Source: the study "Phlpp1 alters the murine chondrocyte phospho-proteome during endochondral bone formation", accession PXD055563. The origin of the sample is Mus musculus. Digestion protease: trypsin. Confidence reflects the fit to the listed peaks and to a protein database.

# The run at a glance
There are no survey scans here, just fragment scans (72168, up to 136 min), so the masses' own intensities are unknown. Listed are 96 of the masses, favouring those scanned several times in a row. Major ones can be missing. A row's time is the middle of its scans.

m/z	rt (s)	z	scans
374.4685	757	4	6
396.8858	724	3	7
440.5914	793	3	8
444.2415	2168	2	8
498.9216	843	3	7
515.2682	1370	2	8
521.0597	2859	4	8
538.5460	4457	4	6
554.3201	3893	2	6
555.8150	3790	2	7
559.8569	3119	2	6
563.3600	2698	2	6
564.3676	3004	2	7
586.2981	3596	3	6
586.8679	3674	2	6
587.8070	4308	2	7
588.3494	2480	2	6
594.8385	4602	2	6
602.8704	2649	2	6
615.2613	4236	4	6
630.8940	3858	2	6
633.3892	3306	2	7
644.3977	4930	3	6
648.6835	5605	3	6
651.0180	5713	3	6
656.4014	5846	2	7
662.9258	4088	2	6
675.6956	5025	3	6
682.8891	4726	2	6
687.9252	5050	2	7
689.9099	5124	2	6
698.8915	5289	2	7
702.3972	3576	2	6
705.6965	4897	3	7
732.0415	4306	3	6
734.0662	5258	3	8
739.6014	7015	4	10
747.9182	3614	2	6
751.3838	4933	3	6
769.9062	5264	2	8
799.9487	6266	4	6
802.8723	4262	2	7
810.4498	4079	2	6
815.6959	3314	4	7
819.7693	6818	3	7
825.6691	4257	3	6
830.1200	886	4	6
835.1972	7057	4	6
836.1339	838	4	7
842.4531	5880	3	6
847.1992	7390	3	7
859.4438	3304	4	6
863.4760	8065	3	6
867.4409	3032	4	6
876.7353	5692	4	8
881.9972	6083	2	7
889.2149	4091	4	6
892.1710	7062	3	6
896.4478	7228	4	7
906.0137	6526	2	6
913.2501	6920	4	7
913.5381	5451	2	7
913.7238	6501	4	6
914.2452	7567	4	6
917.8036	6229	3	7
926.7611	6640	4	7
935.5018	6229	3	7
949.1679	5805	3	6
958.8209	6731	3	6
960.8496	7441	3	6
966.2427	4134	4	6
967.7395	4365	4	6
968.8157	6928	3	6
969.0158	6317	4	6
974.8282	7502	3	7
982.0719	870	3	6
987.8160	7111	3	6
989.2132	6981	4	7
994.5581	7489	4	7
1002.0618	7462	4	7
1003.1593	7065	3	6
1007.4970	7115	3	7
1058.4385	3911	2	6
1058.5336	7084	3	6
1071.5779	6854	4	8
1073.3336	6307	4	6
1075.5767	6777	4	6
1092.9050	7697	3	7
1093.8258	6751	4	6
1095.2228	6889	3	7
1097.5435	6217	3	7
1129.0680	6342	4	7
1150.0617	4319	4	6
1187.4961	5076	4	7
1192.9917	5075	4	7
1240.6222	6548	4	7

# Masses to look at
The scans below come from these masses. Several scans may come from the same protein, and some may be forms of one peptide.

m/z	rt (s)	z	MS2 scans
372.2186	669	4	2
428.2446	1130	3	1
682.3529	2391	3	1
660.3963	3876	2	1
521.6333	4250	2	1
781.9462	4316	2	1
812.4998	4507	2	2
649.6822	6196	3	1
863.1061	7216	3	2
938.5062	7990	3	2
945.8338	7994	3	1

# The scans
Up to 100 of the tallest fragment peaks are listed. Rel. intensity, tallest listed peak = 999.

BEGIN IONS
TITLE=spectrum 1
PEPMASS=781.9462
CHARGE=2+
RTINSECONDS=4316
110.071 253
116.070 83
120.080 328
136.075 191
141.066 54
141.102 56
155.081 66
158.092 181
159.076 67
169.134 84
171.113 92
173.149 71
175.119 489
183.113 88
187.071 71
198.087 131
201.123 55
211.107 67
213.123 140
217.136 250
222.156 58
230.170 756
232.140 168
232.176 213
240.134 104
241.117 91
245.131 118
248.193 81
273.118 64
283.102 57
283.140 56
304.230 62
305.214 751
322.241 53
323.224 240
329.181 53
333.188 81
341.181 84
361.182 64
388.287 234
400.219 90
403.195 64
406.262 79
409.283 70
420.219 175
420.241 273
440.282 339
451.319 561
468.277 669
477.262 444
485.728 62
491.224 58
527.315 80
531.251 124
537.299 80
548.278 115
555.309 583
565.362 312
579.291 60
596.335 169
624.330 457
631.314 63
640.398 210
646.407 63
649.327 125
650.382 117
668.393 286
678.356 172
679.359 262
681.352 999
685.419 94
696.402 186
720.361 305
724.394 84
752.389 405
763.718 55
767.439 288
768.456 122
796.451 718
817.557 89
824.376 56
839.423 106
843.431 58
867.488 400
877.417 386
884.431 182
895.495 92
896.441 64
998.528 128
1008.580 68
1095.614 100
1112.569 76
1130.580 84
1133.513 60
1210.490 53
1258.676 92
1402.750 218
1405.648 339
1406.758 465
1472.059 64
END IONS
Peak identities: y1+ 451.319, y2+ 565.362, y3+ 696.402, y4+ 767.439, y5+ 895.495, y6+ 1008.580, y7+ 1095.614, b1+ 468.277, b2+ 555.309, b3+ 668.393, b4+ 796.451, b5+ 867.488, b6+ 998.528, b7+ 1112.569, b2-H2O+ 537.299, b3-H2O+ 650.382, a1+ 440.282, a2+ 527.315, a3+ 640.398, a4+ 768.456, int(SLQ) 329.181, int(SLQA) 400.219, immonium Y 136.075, tag ion 305.214
Interpretation: [TMTpro]-YSLQAMNK[TMTpro] - very high
From: Myb-binding protein 1A (Mybbp1a, Q7TPV4)

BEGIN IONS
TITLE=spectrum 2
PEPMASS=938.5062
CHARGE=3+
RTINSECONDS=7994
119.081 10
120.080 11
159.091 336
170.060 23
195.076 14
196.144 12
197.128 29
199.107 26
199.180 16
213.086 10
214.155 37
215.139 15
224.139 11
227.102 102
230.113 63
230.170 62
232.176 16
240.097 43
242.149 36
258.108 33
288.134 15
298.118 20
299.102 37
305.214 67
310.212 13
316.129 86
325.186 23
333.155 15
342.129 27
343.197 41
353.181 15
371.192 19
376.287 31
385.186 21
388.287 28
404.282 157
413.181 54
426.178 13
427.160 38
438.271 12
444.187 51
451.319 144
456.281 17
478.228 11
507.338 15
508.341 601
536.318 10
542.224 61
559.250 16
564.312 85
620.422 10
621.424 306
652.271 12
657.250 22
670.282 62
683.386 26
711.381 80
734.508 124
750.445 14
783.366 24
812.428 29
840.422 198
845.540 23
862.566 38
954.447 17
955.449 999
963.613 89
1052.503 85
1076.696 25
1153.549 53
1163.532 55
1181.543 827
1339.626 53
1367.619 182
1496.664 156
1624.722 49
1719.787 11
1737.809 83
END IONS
Peak identities: y1+ 451.319, y2+ 508.341, y3+ 621.424, y4+ 734.508, y5+ 862.566, y6+ 963.613, y7+ 1076.696, b1+ 404.282, b2+ 564.312, b3+ 711.381, b4+ 840.422, b5+ 955.449, b6+ 1052.503, b7+ 1181.543, b8+ 1367.619, b9+ 1496.664, b10+ 1624.722, b11+ 1737.809, y5-NH3+ 845.540, b7-H2O+ 1163.532, b11-H2O+ 1719.787, a1+ 376.287, a2+ 536.318, a3+ 683.386, a4+ 812.428, a7+ 1153.549, a8+ 1339.626, int(IT-H2O) 197.128, int(PE-CO) 199.107, int(DP) 213.086, int(QL-CO) 214.155, int(IT) 215.139, int(PE) 227.102, int(TQ) 230.113, int(EQ-H2O) 240.097, int(QL) 242.149, int(EQ) 258.108, int(EW-CO) 288.134, int(EW-H2O) 298.118, int(EW) 316.129, int(ITQ-H2O) 325.186, int(EDP) 342.129, int(ITQ) 343.197, int(EQL-H2O) 353.181, int(EQL) 371.192, int(PEW) 413.181, int(WEQ-H2O) 426.178, int(WEQ) 444.187, int(QLIT) 456.281, int(PEWE) 542.224, int(PEWEQ) 670.282, int(PEWEQL) 783.366, immonium F 120.080, immonium W 159.091, tag ion 305.214
Interpretation: [TMTpro]-VC[Carbamidomethyl]FEDPEWEQLITQLLGK[TMTpro] - very high
From: Myb-binding protein 1A (Mybbp1a, Q7TPV4)

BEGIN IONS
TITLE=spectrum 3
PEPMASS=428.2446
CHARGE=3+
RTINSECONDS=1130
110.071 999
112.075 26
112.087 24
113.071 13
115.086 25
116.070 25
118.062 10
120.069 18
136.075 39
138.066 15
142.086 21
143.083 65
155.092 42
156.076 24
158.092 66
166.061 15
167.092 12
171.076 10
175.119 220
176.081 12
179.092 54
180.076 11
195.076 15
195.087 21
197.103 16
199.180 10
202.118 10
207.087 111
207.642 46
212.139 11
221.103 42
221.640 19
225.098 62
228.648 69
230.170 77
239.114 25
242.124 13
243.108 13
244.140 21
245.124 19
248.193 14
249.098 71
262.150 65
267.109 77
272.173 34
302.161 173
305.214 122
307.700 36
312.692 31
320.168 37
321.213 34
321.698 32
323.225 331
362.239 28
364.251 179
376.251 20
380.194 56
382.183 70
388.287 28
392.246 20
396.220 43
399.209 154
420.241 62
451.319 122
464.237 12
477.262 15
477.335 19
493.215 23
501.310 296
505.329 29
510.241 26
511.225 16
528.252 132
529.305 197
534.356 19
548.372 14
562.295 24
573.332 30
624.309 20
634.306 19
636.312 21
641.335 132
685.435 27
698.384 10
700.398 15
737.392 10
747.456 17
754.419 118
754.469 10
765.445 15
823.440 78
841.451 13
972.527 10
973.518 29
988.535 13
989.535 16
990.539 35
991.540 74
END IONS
Peak identities: y1+ 175.119, y2+ 262.150, y3+ 399.209, y4+ 528.252, y5+ 641.335, y6+ 754.419, y7+ 841.451, b1++ 221.640, b2+ 529.305, b3++ 321.698, y1-NH3+ 158.092, y2-H2O+ 244.140, y2-NH3+ 245.124, y3-NH3+ 382.183, y4-H2O+ 510.241, y4-NH3+ 511.225, y5-NH3+ 624.309, y6-NH3+ 737.392, y7-H2O+ 823.440, b3-H2O++ 312.692, a2+ 501.310, int(HS-CO) 197.103, int(HS-H2O) 207.087, int(HS) 225.098, int(EH-CO) 239.114, int(EH-H2O) 249.098, int(EH) 267.109, int(LEH) 380.194, immonium H 110.071, immonium R-NH3 112.087, tag ion 305.214
Interpretation: [TMTpro]-HSLLEHSR - very high
From: Myb-binding protein 1A (Mybbp1a, Q7TPV4)

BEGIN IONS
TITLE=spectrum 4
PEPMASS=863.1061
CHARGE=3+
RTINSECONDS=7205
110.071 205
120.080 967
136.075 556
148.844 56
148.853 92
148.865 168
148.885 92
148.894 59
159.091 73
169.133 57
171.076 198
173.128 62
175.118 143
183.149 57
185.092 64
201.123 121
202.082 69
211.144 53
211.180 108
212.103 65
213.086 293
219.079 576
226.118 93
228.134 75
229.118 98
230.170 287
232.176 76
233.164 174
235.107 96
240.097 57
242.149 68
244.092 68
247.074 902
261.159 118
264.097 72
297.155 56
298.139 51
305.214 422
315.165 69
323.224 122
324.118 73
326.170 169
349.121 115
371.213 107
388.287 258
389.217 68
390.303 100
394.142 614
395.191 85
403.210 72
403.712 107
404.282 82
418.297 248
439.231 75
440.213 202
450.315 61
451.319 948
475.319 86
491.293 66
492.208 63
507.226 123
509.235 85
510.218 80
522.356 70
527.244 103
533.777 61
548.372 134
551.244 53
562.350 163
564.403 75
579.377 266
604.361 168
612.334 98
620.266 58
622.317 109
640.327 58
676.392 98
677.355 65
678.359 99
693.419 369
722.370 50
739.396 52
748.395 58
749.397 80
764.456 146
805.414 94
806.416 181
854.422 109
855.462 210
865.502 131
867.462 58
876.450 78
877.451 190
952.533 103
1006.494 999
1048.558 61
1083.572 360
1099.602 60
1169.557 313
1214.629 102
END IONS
Peak identities: y1+ 451.319, y2+ 579.377, y3+ 693.419, y4+ 764.456, y5+ 865.502, y6+ 952.533, y7+ 1099.602, y8+ 1214.629, b2+ 247.074, b3+ 394.142, b4+ 507.226, y2-NH3+ 562.350, y3-NH3+ 676.392, a2+ 219.079, int(LNS-H2O) 297.155, int(LNS) 315.165, int(PDL) 326.170, int(FLQ) 389.217, int(PDLN) 440.213, int(PDLNS) 527.244, int(PDLNSL) 640.327, immonium F 120.080, tag ion 305.214
Interpretation: DMFLQPDLNSLVDFSTANQK[TMTpro] - very high
From: Myb-binding protein 1A (Mybbp1a, Q7TPV4)

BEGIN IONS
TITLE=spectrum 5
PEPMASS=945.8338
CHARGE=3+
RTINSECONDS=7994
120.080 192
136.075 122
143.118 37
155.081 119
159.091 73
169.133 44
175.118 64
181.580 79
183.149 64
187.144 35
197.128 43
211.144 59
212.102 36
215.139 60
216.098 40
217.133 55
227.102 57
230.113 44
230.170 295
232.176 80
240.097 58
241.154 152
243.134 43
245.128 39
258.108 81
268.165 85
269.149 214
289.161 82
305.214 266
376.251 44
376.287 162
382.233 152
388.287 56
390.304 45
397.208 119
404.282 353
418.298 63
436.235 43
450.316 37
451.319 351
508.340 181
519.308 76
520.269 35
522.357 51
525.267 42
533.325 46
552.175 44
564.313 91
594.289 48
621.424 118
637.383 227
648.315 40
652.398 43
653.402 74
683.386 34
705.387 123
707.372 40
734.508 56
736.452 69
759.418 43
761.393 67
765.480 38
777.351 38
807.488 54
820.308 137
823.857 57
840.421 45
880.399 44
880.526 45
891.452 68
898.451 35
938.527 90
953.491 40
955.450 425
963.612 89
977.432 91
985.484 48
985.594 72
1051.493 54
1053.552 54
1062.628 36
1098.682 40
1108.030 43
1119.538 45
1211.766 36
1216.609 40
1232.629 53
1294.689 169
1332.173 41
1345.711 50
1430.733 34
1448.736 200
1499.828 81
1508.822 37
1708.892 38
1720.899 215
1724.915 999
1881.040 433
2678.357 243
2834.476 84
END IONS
Peak identities: none
Interpretation: unassigned

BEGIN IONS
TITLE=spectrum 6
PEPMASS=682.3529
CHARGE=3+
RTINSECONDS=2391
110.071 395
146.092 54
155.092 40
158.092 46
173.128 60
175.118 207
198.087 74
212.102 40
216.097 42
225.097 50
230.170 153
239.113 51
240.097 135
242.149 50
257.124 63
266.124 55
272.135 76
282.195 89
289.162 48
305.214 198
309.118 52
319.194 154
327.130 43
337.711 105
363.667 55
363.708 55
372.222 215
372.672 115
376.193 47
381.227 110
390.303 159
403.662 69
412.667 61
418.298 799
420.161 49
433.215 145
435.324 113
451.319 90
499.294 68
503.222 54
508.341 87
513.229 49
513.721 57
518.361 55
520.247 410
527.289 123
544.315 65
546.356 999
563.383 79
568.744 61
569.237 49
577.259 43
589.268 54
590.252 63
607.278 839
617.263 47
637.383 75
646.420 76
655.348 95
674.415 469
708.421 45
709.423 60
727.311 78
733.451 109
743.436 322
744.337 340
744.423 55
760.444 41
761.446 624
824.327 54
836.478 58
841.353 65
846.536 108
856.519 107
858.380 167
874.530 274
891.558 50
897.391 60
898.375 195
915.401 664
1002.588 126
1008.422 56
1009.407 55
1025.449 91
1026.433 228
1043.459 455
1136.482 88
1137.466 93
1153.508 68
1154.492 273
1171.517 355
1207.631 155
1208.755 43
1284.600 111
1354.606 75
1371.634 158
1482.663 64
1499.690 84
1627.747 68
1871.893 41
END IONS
Peak identities: y1+ 175.118, y2+ 289.162, y3+ 376.193, y4+ 433.215, y5+ 520.247, y6+ 607.278, y7+ 744.337, y7++ 372.672, y8+ 858.380, y9+ 915.401, y10+ 1043.459, y11+ 1171.517, y12+ 1284.600, y13+ 1371.634, y14+ 1499.690, y15+ 1627.747, b1+ 418.298, b2+ 546.356, b3+ 674.415, b4+ 761.446, b5+ 874.530, b6+ 1002.588, y1-NH3+ 158.092, y2-NH3+ 272.135, y5-NH3+ 503.222, y6-H2O+ 589.268, y6-NH3+ 590.252, y7-NH3+ 727.311, y7-H2O++ 363.667, y8-NH3+ 841.353, y9-H2O+ 897.391, y9-NH3+ 898.375, y10-H2O+ 1025.449, y10-NH3+ 1026.433, y10-H2O++ 513.229, y10-NH3++ 513.721, y11-H2O+ 1153.508, y11-NH3+ 1154.492, y11-H2O++ 577.259, y13-NH3+ 1354.606, y14-NH3+ 1482.663, b4-H2O+ 743.436, b4-NH3+ 744.423, b5-H2O+ 856.519, a1+ 390.303, a2+ 518.361, a3+ 646.420, a4+ 733.451, a5+ 846.536, int(QS-H2O) 198.087, int(QS) 216.097, int(HS) 225.097, int(LQ) 242.149, int(QQ) 257.124, immonium H 110.071, tag ion 305.214
Interpretation: [TMTpro]-LQQSLQQGNHSSGSNR - very high
From: Myb-binding protein 1A (Mybbp1a, Q7TPV4)

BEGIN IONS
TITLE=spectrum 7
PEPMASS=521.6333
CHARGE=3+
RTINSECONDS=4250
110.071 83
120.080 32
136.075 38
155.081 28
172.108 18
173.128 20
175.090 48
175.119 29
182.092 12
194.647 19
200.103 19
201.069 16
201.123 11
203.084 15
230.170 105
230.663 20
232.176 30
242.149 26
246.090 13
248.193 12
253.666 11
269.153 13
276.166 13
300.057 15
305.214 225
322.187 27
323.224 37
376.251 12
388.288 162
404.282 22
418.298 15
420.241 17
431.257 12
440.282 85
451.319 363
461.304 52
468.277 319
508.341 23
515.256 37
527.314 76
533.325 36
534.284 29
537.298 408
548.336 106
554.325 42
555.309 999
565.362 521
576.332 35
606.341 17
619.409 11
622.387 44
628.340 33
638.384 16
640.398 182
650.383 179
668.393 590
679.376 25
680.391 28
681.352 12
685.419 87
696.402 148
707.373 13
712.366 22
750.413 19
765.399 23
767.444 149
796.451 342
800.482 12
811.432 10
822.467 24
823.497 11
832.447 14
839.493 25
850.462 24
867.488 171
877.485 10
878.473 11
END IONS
Same neutral mass as scan 1, at another charge. The peaks in common include scan 1's b2+, b3+, b4+, b5+, y1+, y2+, y3+ and y4+.
Peak identities: y1+ 451.319, y2+ 565.362, y3+ 696.402, y4+ 767.444, b1+ 468.277, b2+ 555.309, b3+ 668.393, b4+ 796.451, b5+ 867.488, y2-NH3+ 548.336, y3-NH3+ 679.376, y4-NH3+ 750.413, y5-NH3+ 878.473, b2-H2O+ 537.298, b3-H2O+ 650.383, b5-NH3+ 850.462, a1+ 440.282, a2+ 527.314, a3+ 640.398, a5+ 839.493, int(QA-CO) 172.108, int(SL-CO) 173.128, int(AM-CO) 175.090, int(QA) 200.103, int(SL) 201.123, int(AM) 203.084, int(LQ) 242.149, int(MN) 246.090, immonium Y 136.075, tag ion 305.214
Interpretation: [TMTpro]-YSLQAMNK[TMTpro] - very high
From: Myb-binding protein 1A (Mybbp1a, Q7TPV4)

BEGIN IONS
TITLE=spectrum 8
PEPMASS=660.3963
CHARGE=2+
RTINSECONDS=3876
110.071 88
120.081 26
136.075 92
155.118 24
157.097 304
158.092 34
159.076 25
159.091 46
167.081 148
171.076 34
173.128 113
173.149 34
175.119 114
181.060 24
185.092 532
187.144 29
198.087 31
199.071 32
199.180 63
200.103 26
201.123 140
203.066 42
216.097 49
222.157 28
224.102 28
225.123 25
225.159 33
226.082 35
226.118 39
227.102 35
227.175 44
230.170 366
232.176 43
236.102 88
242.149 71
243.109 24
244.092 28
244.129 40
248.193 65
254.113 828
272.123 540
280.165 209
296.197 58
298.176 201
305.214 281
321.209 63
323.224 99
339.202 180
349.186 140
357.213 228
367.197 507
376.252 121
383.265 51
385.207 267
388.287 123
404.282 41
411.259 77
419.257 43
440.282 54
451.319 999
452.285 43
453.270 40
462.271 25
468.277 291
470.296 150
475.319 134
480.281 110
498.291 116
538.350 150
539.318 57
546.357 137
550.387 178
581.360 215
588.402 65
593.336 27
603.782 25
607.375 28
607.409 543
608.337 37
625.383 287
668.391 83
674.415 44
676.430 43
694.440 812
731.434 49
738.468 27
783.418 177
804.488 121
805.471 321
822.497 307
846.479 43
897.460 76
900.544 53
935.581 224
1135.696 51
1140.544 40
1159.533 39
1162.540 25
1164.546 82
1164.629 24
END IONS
Peak identities: y1+ 451.319, y2+ 550.387, y3+ 607.409, y4+ 694.440, y5+ 822.497, y6+ 935.581, y8+ 1135.696, b2+ 185.092, b3+ 272.123, b4+ 385.207, b5+ 498.291, y4-H2O+ 676.430, y5-H2O+ 804.488, y5-NH3+ 805.471, b2-H2O+ 167.081, b3-H2O+ 254.113, b4-H2O+ 367.197, b5-H2O+ 480.281, b6-H2O+ 608.337, a2+ 157.097, a3+ 244.129, a4+ 357.213, a5+ 470.296, int(SL-CO) 173.128, int(QS-H2O) 198.087, int(LL-CO) 199.180, int(SL) 201.123, int(QS) 216.097, int(LL) 227.175, int(LQ) 242.149, int(PSL-H2O) 280.165, int(PSL) 298.176, int(PSLL) 411.259, int(PSLLQ) 539.318, tag ion 305.214
Interpretation: SPSLLQSGVK[TMTpro] - very high
From: Myb-binding protein 1A (Mybbp1a, Q7TPV4)

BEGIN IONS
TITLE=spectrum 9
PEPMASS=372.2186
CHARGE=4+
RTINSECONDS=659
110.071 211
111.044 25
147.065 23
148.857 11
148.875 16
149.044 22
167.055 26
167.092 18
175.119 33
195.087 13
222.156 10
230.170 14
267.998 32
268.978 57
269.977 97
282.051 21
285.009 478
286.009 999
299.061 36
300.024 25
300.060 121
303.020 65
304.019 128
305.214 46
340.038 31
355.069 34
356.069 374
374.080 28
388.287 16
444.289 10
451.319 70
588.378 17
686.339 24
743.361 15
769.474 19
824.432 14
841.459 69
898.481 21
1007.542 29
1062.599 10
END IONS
Peak identities: y1+ 451.319, y2+ 588.378, b4+ 841.459, b5+ 898.481, y6-H2O+ 1007.542, b4-NH3+ 824.432, immonium H 110.071, tag ion 305.214
Interpretation: [TMTpro]-RHQDGHK[TMTpro] - moderate
From: Myb-binding protein 1A (Mybbp1a, Q7TPV4), if the peptide is right

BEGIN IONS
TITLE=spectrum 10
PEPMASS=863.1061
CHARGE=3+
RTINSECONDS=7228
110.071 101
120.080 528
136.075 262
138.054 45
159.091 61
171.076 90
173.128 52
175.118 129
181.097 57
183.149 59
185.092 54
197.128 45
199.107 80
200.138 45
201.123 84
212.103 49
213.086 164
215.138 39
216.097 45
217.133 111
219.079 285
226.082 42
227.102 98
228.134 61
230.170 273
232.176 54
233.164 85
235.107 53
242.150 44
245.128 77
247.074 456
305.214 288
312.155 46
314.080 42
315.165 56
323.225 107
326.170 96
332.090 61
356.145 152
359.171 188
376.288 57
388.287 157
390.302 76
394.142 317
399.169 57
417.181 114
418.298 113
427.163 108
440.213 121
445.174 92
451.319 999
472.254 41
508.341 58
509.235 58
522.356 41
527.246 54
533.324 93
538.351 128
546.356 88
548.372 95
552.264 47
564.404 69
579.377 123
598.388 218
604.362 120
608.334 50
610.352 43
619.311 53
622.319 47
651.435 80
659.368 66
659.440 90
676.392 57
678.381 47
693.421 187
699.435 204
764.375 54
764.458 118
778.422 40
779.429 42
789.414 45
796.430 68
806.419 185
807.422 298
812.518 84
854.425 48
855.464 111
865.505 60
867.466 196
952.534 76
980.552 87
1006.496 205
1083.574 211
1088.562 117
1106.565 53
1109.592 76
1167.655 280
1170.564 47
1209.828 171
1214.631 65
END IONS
Same precursor as scan 4 and at about the same time. Recurring here: that scan's b3+, y1+, y2+, y3+, y4+, y5+, y6+ and y8+.
Peak identities: y1+ 451.319, y2+ 579.377, y3+ 693.421, y4+ 764.458, y5+ 865.505, y6+ 952.534, y8+ 1214.631, b2+ 247.074, b3+ 394.142, y3-NH3+ 676.392, a2+ 219.079, int(LNS) 315.165, int(PDL) 326.170, int(PDLN) 440.213, int(PDLNS) 527.246, immonium F 120.080, tag ion 305.214
Interpretation: DMFLQPDLNSLVDFSTANQK[TMTpro] - high
From: Myb-binding protein 1A (Mybbp1a, Q7TPV4)

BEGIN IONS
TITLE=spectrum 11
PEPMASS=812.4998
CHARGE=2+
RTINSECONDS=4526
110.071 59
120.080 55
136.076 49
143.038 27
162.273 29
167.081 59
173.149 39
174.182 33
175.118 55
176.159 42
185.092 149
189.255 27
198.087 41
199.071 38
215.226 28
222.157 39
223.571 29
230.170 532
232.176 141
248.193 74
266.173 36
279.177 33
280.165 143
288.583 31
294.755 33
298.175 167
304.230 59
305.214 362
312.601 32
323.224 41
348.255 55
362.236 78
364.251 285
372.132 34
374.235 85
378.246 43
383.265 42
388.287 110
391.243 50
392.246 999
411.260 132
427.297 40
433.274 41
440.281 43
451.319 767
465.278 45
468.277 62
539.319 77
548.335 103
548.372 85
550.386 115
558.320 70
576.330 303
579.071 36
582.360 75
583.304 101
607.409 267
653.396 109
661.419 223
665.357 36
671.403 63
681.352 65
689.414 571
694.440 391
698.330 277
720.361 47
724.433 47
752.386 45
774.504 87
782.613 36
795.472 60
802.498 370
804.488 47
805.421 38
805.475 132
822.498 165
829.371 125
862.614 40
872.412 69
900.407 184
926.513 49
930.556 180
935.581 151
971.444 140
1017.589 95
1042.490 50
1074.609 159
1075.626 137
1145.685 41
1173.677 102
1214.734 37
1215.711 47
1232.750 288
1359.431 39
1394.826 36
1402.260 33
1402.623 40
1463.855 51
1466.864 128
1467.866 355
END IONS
Relative to scan 8, this peptide measures about 304.21 Da heavier. Shared peaks include scan 8's y1+, y2+, y3+, y4+, y5+ and y6+. Moved by the same mass: that scan's b3+ to 576.330, b4+ to 689.414, b5+ to 802.498.
Peak identities: y1+ 451.319, y2+ 550.386, y3+ 607.409, y4+ 694.440, y5+ 822.498, y6+ 935.581, y9+ 1232.750, b1+ 392.246, b3+ 576.330, b4+ 689.414, b5+ 802.498, b6+ 930.556, b7+ 1017.589, b8+ 1074.609, b9+ 1173.677, y5-H2O+ 804.488, y5-NH3+ 805.475, y9-H2O+ 1214.734, b3-H2O+ 558.320, b4-H2O+ 671.403, a1+ 364.251, a3+ 548.335, a4+ 661.419, a5+ 774.504, a9+ 1145.685, int(PS-H2O) 167.081, int(PS) 185.092, int(PSL-H2O) 280.165, int(PSL) 298.175, int(PSLL) 411.260, int(PSLLQ) 539.319, tag ion 305.214
Interpretation: [TMTpro]-SPSLLQSGVK[TMTpro] - very high
From: Myb-binding protein 1A (Mybbp1a, Q7TPV4)

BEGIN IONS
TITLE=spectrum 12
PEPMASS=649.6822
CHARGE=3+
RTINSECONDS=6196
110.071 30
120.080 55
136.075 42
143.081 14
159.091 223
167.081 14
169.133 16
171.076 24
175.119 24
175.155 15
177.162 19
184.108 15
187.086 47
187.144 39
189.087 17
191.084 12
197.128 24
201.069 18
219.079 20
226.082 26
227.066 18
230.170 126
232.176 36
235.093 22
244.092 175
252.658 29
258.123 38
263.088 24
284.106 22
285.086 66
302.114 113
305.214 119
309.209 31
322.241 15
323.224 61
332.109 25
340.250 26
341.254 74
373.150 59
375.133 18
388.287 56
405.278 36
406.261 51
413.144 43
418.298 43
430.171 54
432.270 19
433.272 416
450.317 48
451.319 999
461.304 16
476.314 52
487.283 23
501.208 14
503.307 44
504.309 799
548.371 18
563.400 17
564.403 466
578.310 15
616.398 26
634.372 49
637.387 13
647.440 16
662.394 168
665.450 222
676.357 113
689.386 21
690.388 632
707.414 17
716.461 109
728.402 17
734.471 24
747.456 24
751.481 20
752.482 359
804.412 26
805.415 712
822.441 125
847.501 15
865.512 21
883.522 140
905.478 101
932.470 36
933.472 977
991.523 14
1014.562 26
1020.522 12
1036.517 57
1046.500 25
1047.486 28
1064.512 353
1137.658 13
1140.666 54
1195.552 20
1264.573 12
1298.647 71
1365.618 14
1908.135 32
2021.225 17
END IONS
Peak identities: y1+ 451.319, y2+ 564.403, y3+ 665.450, y4+ 752.482, y5+ 883.522, y6+ 1014.562, b1+ 433.272, b2+ 504.309, b3+ 690.388, b4+ 805.415, b5+ 933.472, b6+ 1064.512, b7+ 1195.552, y3-H2O+ 647.440, y4-H2O+ 734.471, y5-H2O+ 865.512, b2-NH3+ 487.283, b6-H2O+ 1046.500, b6-NH3+ 1047.486, b8-H2O+ 1264.573, b9-H2O+ 1365.618, a1+ 405.278, a2+ 476.314, a3+ 662.394, a5+ 905.478, a6+ 1036.517, int(ST-H2O) 171.076, int(ST) 189.087, int(MS-CO) 191.084, int(MS-H2O) 201.069, int(MS) 219.079, int(MM-CO) 235.093, int(DQ) 244.092, int(AW) 258.123, int(MM) 263.088, int(WD) 302.114, int(AWD) 373.150, int(DQM) 375.133, int(WDQ) 430.171, int(AWDQ) 501.208, immonium W 159.091, tag ion 305.214
Interpretation: [TMTpro]-QAWDQMMSTLK[TMTpro] - very high
From: Myb-binding protein 1A (Mybbp1a, Q7TPV4)

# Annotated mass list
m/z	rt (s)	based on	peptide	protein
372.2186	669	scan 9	[TMTpro]-RHQDGHK[TMTpro] (uncertain)	Mybbp1a, if the peptide is right
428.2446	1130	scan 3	[TMTpro]-HSLLEHSR	Mybbp1a
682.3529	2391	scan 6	[TMTpro]-LQQSLQQGNHSSGSNR	Mybbp1a
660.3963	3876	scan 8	SPSLLQSGVK[TMTpro]	Mybbp1a
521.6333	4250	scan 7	[TMTpro]-YSLQAMNK[TMTpro]	Mybbp1a
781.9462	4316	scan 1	[TMTpro]-YSLQAMNK[TMTpro]	Mybbp1a
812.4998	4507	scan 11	[TMTpro]-SPSLLQSGVK[TMTpro]	Mybbp1a
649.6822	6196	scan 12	[TMTpro]-QAWDQMMSTLK[TMTpro]	Mybbp1a
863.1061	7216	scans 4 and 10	DMFLQPDLNSLVDFSTANQK[TMTpro]	Mybbp1a
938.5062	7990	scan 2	[TMTpro]-VC[Carbamidomethyl]FEDPEWEQLITQLLGK[TMTpro]	Mybbp1a
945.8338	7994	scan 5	unknown	-

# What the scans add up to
- Scans 1, 2, 3, 4, 6, 7, 8, 10, 11 and 12: 7 peptides of Myb-binding protein 1A (Mybbp1a, Q7TPV4). These scans cover residues 24-31, 117-124, 410-429, 569-579, 1042-1059, 1116-1131 and 1323-1332 of its 1344 residues. Scan 9 may belong here too.